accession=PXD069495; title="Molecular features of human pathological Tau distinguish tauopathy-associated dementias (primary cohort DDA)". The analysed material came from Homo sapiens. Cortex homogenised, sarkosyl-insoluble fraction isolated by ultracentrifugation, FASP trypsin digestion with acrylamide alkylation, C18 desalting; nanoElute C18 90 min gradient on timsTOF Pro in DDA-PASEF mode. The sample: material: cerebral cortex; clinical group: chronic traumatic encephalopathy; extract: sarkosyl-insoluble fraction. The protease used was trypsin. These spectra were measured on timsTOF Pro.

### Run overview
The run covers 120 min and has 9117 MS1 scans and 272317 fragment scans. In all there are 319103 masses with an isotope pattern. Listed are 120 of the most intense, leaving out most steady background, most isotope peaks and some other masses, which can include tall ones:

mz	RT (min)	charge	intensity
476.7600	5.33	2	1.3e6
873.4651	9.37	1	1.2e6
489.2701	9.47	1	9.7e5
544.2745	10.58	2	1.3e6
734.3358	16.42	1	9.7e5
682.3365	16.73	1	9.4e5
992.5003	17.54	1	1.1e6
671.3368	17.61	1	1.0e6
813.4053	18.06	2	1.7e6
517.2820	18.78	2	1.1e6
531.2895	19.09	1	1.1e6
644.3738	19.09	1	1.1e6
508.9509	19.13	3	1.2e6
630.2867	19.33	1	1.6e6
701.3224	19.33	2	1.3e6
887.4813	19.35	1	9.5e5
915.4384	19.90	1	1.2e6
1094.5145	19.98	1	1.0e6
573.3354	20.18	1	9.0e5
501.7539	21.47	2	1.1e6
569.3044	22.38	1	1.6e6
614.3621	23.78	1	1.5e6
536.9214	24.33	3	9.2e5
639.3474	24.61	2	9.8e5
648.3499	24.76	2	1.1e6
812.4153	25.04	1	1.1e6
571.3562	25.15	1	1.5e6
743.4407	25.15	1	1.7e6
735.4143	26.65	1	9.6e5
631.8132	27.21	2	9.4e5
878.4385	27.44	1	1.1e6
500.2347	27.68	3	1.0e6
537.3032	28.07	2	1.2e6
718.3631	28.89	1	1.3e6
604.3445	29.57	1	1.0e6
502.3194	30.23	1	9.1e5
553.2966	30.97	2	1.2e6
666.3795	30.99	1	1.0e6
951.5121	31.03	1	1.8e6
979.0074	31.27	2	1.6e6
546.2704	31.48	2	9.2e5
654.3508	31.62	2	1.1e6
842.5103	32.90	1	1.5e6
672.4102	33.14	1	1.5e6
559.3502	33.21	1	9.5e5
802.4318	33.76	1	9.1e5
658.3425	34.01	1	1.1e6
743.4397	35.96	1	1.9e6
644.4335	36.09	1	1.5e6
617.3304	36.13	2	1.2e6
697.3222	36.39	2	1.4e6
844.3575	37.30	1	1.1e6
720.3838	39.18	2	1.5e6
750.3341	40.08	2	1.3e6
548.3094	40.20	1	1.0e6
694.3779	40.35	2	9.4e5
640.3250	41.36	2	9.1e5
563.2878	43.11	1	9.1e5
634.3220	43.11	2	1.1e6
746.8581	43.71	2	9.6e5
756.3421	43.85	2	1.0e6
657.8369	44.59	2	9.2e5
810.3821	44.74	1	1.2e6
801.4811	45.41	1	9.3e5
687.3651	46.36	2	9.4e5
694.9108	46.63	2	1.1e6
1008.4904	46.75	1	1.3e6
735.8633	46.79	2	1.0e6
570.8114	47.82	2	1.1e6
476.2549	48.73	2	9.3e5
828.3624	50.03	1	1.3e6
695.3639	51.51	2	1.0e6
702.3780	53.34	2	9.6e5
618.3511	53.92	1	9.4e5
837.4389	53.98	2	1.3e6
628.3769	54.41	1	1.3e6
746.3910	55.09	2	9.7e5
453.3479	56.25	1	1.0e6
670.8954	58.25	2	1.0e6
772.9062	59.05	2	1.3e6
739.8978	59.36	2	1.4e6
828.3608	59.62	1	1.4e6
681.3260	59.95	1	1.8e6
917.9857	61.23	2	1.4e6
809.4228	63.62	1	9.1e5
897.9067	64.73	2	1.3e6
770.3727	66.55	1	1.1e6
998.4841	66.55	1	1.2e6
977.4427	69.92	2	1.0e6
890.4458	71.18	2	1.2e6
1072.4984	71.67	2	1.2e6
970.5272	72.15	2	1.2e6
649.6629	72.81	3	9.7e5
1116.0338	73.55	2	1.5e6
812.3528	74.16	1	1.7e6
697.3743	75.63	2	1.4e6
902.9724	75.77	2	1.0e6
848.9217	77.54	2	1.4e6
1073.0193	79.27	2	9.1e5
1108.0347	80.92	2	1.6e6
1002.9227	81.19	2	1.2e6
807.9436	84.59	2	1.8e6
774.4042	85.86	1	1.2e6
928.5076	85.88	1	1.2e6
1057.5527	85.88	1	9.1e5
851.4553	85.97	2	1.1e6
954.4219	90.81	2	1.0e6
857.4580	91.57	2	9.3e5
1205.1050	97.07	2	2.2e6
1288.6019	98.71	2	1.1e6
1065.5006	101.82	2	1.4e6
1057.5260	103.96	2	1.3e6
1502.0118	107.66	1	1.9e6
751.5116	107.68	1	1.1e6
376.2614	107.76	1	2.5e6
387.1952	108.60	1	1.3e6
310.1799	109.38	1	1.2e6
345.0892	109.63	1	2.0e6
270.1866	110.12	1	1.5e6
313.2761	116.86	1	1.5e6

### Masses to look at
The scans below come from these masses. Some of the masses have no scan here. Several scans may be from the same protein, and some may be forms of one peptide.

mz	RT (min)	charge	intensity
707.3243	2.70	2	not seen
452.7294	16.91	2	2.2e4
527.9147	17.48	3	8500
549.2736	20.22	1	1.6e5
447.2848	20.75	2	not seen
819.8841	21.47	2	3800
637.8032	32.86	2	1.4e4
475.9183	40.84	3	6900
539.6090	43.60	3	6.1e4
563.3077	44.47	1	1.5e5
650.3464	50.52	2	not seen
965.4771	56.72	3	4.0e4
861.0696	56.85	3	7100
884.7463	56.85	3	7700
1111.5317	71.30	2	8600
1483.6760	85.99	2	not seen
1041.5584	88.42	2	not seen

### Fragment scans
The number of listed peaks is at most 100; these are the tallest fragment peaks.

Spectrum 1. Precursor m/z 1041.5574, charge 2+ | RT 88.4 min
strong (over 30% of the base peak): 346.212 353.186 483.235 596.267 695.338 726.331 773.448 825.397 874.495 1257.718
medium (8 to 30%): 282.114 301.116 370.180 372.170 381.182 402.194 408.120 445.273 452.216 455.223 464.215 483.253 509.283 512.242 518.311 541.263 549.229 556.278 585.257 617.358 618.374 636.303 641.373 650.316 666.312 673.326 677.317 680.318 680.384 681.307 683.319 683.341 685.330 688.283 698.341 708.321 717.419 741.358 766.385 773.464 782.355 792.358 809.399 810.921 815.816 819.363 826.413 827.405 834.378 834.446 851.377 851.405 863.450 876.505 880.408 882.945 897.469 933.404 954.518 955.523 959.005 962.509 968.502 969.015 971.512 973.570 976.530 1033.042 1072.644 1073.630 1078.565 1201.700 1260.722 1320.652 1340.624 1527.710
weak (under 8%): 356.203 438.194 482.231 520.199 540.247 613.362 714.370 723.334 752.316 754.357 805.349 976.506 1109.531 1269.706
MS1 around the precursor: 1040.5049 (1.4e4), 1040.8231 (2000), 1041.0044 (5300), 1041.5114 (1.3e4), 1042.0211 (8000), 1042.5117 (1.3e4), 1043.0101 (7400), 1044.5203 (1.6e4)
Ion assignments: none made
Assignment: unidentified

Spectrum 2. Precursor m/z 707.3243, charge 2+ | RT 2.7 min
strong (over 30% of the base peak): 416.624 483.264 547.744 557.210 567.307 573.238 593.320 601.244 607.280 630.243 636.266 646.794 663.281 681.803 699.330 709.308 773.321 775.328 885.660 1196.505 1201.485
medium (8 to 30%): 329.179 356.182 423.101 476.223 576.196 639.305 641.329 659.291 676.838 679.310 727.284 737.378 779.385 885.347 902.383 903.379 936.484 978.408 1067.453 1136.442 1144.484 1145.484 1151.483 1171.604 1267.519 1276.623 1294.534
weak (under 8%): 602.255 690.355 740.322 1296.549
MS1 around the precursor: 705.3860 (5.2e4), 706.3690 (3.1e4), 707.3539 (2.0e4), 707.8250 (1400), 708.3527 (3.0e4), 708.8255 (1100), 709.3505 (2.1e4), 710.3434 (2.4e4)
Ion assignments: {"y5+": 636.266, "y6+": 773.321, "y9+": 1144.484, "y10+": 1201.485, "y10++": 601.244, "b6+": 641.329, "b9+": 1067.453, "b10+": 1196.505, "b11+": 1267.519, "y3-H2O+": 329.179, "y11-H2O+": 1296.549, "y9+ 13C": 1145.484}
Assignment: VLGDQQHC[Propionamide]DEAK [secure, 99%]

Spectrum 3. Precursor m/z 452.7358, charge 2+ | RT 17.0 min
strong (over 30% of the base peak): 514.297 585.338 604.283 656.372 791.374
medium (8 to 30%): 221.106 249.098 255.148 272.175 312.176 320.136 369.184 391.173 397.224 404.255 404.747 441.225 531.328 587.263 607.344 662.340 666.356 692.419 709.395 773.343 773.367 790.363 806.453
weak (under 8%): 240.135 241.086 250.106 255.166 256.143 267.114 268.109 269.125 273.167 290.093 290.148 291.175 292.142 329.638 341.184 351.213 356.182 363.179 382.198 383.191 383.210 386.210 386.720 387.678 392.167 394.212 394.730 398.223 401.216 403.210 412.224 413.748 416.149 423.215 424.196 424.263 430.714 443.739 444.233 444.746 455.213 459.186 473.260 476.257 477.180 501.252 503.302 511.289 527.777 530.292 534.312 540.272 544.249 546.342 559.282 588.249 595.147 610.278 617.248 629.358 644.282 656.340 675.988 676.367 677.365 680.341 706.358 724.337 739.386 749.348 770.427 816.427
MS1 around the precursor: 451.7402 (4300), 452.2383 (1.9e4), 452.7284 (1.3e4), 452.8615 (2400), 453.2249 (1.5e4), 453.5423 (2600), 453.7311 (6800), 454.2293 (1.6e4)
Ion assignments: {"y2+": 272.175, "y3+": 401.216, "y4+": 514.297, "y5+": 585.338, "y6+": 656.372, "y7++": 397.224, "b2+": 249.098, "b3+": 320.136, "b4+": 391.173, "y2-NH3+": 255.148, "y3-H2O+": 383.210, "a2+": 221.106, "a3+": 292.142, "a4+": 363.179}
Assignment: [Glu->pyro-Glu]-EHAALEPR [probable, 85%]

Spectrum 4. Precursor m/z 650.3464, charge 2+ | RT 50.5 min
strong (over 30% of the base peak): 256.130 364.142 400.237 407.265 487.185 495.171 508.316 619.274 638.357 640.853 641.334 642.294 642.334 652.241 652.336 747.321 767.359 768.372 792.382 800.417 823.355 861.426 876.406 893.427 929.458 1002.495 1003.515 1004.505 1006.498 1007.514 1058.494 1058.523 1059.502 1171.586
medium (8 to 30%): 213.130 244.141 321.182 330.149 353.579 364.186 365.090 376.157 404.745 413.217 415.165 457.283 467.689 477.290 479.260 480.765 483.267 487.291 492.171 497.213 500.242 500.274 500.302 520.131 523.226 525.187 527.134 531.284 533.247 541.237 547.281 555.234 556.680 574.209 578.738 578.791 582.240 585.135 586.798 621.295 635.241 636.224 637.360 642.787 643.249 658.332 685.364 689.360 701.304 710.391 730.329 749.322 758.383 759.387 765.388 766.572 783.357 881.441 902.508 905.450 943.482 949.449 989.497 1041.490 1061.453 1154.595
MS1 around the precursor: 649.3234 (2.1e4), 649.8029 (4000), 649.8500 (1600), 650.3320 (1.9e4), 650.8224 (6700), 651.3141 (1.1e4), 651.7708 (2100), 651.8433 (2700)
Ion assignments: {"y3+": 407.265, "y4+": 508.316, "y5+": 637.360, "y6+": 800.417, "y7+": 929.458, "y8+": 1058.494, "y9+": 1171.586, "b4+": 500.274, "b6+": 792.382, "b7+": 893.427, "b8+": 1006.498, "y8-NH3+": 1041.490, "b7-NH3+": 876.406, "b8-NH3+": 989.497, "parent-H2O++": 641.334}
Assignment: KLEEYETLFK [secure, 99%]

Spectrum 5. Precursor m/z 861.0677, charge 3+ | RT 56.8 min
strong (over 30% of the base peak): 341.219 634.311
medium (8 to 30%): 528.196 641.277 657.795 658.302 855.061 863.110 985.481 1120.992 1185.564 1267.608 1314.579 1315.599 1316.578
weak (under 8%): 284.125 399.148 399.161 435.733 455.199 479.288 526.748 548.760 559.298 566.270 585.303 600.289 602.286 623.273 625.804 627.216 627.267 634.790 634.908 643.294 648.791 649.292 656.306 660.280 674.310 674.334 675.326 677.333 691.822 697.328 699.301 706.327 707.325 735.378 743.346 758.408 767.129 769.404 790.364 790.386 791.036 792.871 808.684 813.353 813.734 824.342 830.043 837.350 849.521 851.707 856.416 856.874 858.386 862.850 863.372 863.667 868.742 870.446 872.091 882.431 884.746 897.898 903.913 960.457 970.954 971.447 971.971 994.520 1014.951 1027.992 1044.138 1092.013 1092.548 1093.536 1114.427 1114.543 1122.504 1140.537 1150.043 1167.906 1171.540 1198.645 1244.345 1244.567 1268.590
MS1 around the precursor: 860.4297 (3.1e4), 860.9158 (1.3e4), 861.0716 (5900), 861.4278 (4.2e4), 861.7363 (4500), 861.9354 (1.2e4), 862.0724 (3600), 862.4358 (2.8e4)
Ion assignments: {"y3+": 341.219, "y6+": 769.404, "y7+": 870.446, "y7++": 435.733, "y8+": 985.481, "y11+": 1267.608, "y11++": 634.311, "y12++": 691.822, "y15++": 858.386, "y17++": 970.954, "y19++": 1092.013, "b3+": 284.125, "b4+": 399.148, "b5+": 528.196, "b6+": 641.277, "b10++": 526.748, "b11++": 600.289, "b12+": 1314.579, "b12++": 657.795, "b13++": 706.327, "b20++": 1120.992, "y9-NH3++": 548.760, "y11-NH3++": 625.804, "y20-H2O++": 1140.537, "b6-H2O+": 623.273, "b12-H2O++": 648.791, "b12-NH3++": 649.292, "b13-H2O++": 697.328, "b15-NH3++": 790.364, "b17-H2O++": 897.898, "parent-H2O+++": 855.061, "b12++ 13C": 658.302, "y17++ 13C": 971.447}
Assignment: PDADELPKGEFDPGQDTYQHPPK [secure, 99%]

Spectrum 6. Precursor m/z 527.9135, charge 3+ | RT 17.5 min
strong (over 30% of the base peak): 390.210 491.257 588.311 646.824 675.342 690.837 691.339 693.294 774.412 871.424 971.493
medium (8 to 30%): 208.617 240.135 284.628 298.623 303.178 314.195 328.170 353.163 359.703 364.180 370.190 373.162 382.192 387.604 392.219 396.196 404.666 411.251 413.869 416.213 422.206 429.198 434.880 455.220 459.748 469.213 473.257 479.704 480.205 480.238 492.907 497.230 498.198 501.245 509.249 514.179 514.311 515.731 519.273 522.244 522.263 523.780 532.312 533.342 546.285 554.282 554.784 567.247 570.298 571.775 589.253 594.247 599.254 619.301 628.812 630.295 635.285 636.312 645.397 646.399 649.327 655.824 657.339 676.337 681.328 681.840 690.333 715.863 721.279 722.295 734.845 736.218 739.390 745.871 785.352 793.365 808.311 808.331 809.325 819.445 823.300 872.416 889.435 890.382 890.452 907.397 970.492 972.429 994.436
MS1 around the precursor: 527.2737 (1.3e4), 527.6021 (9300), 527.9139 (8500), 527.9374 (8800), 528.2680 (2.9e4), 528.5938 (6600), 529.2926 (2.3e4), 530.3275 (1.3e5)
Ion assignments: none made
Assignment: no confident match

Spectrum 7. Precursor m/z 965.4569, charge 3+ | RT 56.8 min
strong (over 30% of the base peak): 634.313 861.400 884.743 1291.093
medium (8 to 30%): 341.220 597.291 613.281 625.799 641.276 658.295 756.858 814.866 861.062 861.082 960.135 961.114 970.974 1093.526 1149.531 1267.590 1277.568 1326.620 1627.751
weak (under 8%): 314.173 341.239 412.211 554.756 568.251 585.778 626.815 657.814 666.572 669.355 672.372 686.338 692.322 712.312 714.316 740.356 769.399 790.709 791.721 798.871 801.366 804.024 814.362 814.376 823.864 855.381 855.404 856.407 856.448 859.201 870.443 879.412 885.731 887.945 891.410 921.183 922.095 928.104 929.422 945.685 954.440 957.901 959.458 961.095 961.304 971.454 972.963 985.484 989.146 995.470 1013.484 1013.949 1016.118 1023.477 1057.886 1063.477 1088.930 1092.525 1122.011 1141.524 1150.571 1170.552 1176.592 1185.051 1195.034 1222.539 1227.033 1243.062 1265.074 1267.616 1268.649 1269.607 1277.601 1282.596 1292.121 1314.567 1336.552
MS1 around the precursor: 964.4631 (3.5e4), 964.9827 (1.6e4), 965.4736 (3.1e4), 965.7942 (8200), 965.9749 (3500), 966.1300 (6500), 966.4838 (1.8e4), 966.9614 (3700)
Compared with scan 5, the neutral mass is about 313.17 Da heavier. Shared peaks include that scan's y3+, y6+, y7+, y8+, y11+, y11++ and y17++. Shifted by that mass, divided by the ion's charge: scan 5's b3+ to 597.291 (b6+ here), b4+ to 712.312 (b7+ here), b6+ to 954.440 (b9+ here), b11++ to 756.858 (b14++ here), b12+ to 1627.751 (b15+ here).
Ion assignments: {"y3+": 341.220, "y6+": 769.399, "y7+": 870.443, "y8+": 985.484, "y10+": 1170.552, "y10++": 585.778, "y11+": 1267.616, "y11++": 634.313, "y17++": 970.974, "y20++": 1149.531, "y21++": 1185.051, "y23++": 1291.093, "y23+++": 861.062, "y24++": 1326.620, "y24+++": 884.743, "b3+": 314.173, "b6+": 597.291, "b7+": 712.312, "b9+": 954.440, "b14++": 756.858, "b15+": 1627.751, "b15++": 814.376, "b17++": 891.410, "b20++": 1063.477, "b23++": 1277.568, "y11-NH3++": 625.799, "y23-NH3++": 1282.596, "parent-H2O+++": 959.458, "int(PDADEL)": 641.276}
Assignment: LEAPDADELPKGEFDPGQDTYQHPPK [secure, 99%]

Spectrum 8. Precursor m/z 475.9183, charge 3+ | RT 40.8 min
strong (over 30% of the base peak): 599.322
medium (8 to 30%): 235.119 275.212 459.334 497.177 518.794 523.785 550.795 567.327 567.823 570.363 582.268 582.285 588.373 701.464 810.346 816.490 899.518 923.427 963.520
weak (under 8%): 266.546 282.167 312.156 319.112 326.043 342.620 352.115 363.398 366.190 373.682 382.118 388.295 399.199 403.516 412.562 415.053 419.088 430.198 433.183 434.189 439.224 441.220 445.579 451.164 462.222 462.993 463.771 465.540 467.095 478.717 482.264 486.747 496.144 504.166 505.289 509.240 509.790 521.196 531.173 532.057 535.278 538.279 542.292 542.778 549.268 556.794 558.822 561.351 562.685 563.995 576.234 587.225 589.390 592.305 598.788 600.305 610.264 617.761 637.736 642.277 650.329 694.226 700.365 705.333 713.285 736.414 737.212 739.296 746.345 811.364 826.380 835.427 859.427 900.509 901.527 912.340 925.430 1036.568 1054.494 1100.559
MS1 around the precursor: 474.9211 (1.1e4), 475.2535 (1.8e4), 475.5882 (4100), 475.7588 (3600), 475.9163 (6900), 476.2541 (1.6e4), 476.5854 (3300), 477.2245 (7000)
Ion assignments: {"y2+": 275.212, "y3+": 388.295, "y4+": 459.334, "y5+": 588.373, "y6+": 701.464, "y7+": 816.490, "y8+": 963.520, "y8++": 482.264, "y9+": 1100.559, "y9++": 550.795, "y10++": 599.322, "b5+": 610.264, "y5-H2O+": 570.363, "y9-CH4SO++": 518.794, "y9-NH3++": 542.292, "y10-CH4SO++": 567.327}
Assignment: DIPHM[Oxidation]DIEALKK [secure, 99%]

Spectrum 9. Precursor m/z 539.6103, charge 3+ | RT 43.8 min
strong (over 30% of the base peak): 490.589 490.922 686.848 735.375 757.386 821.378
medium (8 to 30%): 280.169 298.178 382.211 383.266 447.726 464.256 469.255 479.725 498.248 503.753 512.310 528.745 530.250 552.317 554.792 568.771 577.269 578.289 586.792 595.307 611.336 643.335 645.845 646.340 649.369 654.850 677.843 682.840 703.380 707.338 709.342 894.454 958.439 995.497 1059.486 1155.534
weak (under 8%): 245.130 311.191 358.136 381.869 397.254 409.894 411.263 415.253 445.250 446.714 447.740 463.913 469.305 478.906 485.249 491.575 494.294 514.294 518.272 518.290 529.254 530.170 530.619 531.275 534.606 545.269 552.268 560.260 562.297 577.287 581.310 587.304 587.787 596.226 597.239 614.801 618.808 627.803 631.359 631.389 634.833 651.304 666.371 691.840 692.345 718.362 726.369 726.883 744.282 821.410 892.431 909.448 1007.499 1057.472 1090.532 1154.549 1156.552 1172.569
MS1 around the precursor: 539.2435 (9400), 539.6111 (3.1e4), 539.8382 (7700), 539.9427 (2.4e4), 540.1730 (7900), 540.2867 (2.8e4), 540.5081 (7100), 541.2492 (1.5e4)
Ion assignments: {"y4+": 464.256, "y5+": 578.289, "y6+": 707.338, "y7+": 821.378, "y8+": 958.439, "y8++": 479.725, "y9+": 1059.486, "y9++": 530.250, "y10+": 1172.569, "y10++": 586.792, "y11++": 643.335, "y12++": 686.848, "y13++": 735.375, "y13+++": 490.589, "b2+": 245.130, "b4+": 445.250, "b10++": 577.287, "y7-CH4SO+": 757.386, "y8-CH4SO++": 447.726, "y9-CH4SO+": 995.497, "y9-CH4SO++": 498.248, "y10-H2O+": 1154.549, "y10-NH3+": 1155.534, "y10-CH4SO++": 554.792, "y11-CH4SO++": 611.336, "y12-CH4SO++": 654.850, "y12-H2O++": 677.843, "y13-CH4SO++": 703.380, "y13-H2O++": 726.369, "b10-NH3++": 568.771, "int(PSL-H2O)": 280.169, "int(PSL)": 298.178, "int(NEN)": 358.136, "int(PSLL)": 411.263, "int(SLLT)": 415.253, "int(PSLLT)": 512.310, "int(PSLLTH)": 649.369, "y13+++ 13C": 490.922}
Assignment: FPSLLTHNENM[Oxidation]VAK [secure, 99%]

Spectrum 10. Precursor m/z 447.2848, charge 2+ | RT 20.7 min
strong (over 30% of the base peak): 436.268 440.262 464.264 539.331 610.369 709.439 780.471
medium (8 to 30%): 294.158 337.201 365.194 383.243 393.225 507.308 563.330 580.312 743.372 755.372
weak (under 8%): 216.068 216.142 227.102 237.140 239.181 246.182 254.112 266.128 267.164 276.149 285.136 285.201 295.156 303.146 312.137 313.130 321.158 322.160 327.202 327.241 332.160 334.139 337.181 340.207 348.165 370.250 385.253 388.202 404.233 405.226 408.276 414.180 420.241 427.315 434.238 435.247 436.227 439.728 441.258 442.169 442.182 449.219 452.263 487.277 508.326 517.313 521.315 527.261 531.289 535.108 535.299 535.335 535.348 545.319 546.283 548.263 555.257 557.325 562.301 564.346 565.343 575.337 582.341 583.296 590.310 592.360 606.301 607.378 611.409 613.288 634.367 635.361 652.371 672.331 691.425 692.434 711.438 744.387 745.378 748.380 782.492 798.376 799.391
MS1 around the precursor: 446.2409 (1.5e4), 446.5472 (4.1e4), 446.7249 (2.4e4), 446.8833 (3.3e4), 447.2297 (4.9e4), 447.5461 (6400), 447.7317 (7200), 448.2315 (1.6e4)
Ion assignments: {"y2+": 246.182, "y3+": 383.243, "y4+": 440.262, "y5+": 539.331, "y6+": 610.369, "y7+": 709.439, "y8+": 780.471, "int(VGH)": 294.158, "int(VAVG)": 327.202, "int(AVGH)": 365.194, "int(VGHV)": 393.225}
Assignment: LAVAVGHVK [secure, 99%]

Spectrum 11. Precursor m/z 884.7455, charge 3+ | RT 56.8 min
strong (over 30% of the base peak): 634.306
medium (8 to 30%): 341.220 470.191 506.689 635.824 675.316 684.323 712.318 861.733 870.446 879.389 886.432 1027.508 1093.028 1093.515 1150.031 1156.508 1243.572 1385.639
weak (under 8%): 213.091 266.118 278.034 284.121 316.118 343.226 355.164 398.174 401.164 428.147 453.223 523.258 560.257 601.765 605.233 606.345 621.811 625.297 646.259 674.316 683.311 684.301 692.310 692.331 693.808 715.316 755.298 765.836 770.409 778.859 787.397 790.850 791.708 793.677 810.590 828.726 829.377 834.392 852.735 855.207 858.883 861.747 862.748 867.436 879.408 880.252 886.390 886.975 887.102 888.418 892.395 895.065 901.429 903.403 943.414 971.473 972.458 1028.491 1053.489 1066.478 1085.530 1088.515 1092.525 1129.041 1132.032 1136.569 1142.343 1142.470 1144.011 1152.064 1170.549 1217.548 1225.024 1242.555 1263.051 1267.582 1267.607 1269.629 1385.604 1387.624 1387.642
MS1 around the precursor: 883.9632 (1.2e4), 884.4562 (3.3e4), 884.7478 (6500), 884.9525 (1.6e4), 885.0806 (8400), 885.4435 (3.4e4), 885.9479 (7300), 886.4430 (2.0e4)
Compared with scan 5, this peptide measures about 71.03 Da heavier. The two peak together, so the shorter may have broken off the longer in the ion source. Recurring here: scan 5's y3+, y7+, y11+ and y11++. Shifted by that mass, divided by the ion's charge: scan 5's b3+ to 355.164 (b4+ here), b4+ to 470.191 (b5+ here), b6+ to 712.318 (b7+ here), b12+ to 1385.639 (b13+ here), b20++ to 1156.508 (b21++ here).
Ion assignments: {"y3+": 341.220, "y5+": 606.345, "y7+": 870.446, "y10+": 1170.549, "y11+": 1267.607, "y11++": 634.306, "y18++": 1027.508, "y22++": 1242.555, "b3+": 284.121, "b4+": 355.164, "b5+": 470.191, "b7+": 712.318, "b13+": 1385.639, "b16++": 834.392, "b21++": 1156.508, "y11-H2O++": 625.297, "y12-NH3++": 683.311, "b3-H2O+": 266.118, "b13-H2O++": 684.301, "a7+": 684.323, "int(ADE)": 316.118, "int(PKGEFD)": 674.316}
Assignment: APDADELPKGEFDPGQDTYQHPPK [secure, 99%]

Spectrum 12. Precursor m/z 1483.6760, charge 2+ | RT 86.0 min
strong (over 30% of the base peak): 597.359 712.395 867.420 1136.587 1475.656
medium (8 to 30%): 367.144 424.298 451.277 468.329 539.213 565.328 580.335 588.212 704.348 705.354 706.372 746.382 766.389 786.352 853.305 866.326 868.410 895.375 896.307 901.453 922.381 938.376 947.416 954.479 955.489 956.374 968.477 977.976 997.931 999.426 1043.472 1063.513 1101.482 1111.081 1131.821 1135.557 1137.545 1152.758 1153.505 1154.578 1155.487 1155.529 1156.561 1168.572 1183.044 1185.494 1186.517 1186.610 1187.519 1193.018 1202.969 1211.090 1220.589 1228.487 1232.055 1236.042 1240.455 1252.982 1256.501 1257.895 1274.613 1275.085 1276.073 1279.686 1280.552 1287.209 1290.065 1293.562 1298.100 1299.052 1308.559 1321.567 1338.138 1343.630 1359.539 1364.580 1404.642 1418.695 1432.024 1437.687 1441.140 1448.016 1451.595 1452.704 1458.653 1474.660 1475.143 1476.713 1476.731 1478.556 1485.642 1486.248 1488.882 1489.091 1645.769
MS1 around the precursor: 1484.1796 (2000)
Ion assignments: {"y5+": 704.348, "y6+": 867.420, "y10+": 1343.630, "y11+": 1458.653, "y16++": 997.931, "y19++": 1185.494, "b5+": 597.359, "b6+": 712.395, "b9+": 1135.557, "b5-NH3+": 580.335, "b8-H2O+": 954.479, "b8-NH3+": 955.489, "b12-NH3+": 1404.642, "parent-H2O++": 1474.660, "parent-NH3++": 1475.143, "int(DPYY)": 539.213}
Assignment: QLIIEDPYYGNDSDFETVYQQC[Propionamide]VR [probable, 90%]

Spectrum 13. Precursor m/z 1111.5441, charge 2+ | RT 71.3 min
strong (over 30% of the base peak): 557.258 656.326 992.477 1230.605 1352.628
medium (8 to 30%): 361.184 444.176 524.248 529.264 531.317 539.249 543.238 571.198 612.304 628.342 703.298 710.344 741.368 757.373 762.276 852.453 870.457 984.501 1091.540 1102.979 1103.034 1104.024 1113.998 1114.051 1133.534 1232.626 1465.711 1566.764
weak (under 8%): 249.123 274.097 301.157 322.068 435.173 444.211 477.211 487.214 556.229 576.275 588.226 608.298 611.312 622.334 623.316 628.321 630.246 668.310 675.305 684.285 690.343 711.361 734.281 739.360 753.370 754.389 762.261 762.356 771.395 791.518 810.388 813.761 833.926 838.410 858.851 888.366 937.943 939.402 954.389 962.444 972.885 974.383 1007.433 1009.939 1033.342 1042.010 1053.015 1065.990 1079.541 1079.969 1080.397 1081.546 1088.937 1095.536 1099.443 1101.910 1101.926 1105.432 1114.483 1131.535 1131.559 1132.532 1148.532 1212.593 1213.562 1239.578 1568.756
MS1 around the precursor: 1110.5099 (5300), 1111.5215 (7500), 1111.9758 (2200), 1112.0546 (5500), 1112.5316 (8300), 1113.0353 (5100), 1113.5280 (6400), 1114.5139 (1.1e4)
Ion assignments: {"y3+": 361.184, "y4+": 524.248, "y5+": 623.316, "y6+": 710.344, "y7+": 838.410, "y9+": 992.477, "y10+": 1091.540, "y12+": 1352.628, "y13+": 1465.711, "y14+": 1566.764, "b5+": 444.176, "b6+": 557.258, "b7+": 656.326, "b8+": 757.373, "b9+": 870.457, "b10+": 984.501, "b11+": 1131.535, "b12+": 1230.605, "y12-NH3++": 668.310, "b6-H2O+": 539.249, "b8-H2O+": 739.360, "b9-H2O+": 852.453, "b12-H2O+": 1212.593, "a6+": 529.264, "parent-CH4SO++": 1079.541, "parent-NH3++": 1103.034, "b11+ 13C": 1132.532}
Assignment: GAEDALVTLNM[Oxidation]VPGQSVYGER [secure, 99%]

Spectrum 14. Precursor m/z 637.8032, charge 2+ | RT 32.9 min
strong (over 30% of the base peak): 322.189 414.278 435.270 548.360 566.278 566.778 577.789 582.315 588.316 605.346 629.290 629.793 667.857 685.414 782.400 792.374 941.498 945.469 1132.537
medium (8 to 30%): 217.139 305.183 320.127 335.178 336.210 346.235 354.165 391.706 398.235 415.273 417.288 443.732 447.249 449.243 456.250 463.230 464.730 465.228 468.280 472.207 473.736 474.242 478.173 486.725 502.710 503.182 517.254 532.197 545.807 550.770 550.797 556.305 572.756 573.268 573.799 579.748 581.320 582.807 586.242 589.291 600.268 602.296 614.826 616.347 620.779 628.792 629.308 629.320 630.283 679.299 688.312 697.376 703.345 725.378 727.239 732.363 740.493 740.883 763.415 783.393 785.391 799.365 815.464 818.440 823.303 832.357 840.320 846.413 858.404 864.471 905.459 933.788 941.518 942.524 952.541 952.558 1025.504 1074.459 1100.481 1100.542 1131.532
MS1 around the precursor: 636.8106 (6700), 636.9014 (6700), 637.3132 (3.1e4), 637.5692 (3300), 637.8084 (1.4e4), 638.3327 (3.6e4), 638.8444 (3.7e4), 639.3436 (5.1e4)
Ion assignments: {"y2+": 322.189, "y3+": 435.270, "y4+": 548.360, "y5+": 685.414, "y9+": 1100.542, "y9++": 550.770, "b6+": 727.239, "b7+": 840.320, "b9+": 1100.481, "y8-H2O+": 1025.504, "b7-NH3+": 823.303, "parent-H2O++": 628.792, "parent-NH3++": 629.290, "parent-NH3++ 13C": 629.793}
Assignment: C[Propionamide]GDNEHLIFR [secure, 99%]

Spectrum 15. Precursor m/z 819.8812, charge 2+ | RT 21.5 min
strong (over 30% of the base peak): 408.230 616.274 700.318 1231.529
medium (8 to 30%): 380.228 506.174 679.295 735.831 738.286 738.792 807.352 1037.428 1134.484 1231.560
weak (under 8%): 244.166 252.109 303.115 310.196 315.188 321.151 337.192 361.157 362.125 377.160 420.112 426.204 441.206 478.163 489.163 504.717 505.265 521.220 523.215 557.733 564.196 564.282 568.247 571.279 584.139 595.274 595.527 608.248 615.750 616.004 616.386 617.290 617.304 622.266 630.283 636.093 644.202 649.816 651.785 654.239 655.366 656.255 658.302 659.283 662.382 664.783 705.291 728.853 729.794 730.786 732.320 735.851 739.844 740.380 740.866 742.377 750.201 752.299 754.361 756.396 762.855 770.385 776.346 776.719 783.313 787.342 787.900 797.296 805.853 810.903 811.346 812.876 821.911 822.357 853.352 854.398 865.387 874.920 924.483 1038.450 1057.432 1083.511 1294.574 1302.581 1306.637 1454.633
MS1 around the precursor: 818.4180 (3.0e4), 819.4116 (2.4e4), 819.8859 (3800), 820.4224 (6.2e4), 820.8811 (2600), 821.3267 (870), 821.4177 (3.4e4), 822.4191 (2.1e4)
Ion assignments: {"y4+": 521.220, "y5+": 608.248, "y8+": 853.352, "y10+": 1037.428, "y11+": 1134.484, "y12+": 1231.529, "y12++": 616.274, "y13+": 1302.581, "y13++": 651.785, "y14++": 700.318, "y15++": 735.831, "b4+": 337.192, "b5+": 408.230, "a5+": 380.228}
Assignment: APAPAPPPSGSTSC[Propionamide]GDR [secure, 99%]

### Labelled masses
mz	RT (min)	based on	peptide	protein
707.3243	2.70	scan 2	VLGDQQHC[Propionamide]DEAK	RPL10A
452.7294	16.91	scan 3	[Glu->pyro-Glu]-EHAALEPR	ACO2
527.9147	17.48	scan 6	unknown	-
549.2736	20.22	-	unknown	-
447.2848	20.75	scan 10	LAVAVGHVK	RPL10A
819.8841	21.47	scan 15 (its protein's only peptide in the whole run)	APAPAPPPSGSTSC[Propionamide]GDR	SCAF1 (rests on one peptide)
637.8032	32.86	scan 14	C[Propionamide]GDNEHLIFR	DAB2IP
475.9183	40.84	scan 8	DIPHM[Oxidation]DIEALKK	RPL10A
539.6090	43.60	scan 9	FPSLLTHNENM[Oxidation]VAK	RPL10A
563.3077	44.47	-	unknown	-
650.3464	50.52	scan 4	KLEEYETLFK	DAB2IP
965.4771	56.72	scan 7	LEAPDADELPKGEFDPGQDTYQHPPK	ACO2
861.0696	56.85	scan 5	PDADELPKGEFDPGQDTYQHPPK	ACO2
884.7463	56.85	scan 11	APDADELPKGEFDPGQDTYQHPPK	ACO2
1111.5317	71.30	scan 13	GAEDALVTLNM[Oxidation]VPGQSVYGER	FBLL1
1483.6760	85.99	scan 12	QLIIEDPYYGNDSDFETVYQQC[Propionamide]VR	ACP1
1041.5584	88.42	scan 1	unknown	-

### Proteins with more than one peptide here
- Scans 2, 8, 9 and 10: 4 peptides of Large ribosomal subunit protein uL1 (RPL10A, P62906). These scans cover residues 67-78, 81-92, 134-147 and 165-173 of its 217 residues.
- Scans 3, 5, 7 and 11: 4 peptides of Aconitate hydratase, mitochondrial (ACO2, Q99798). These scans cover residues 524-549 and 672-679 of its 780 residues.
- Scans 4 and 14: 2 peptides of Disabled homolog 2-interacting protein (DAB2IP, Q5VWQ8). These scans cover residues 404-413 and 1055-1064 of its 1189 residues.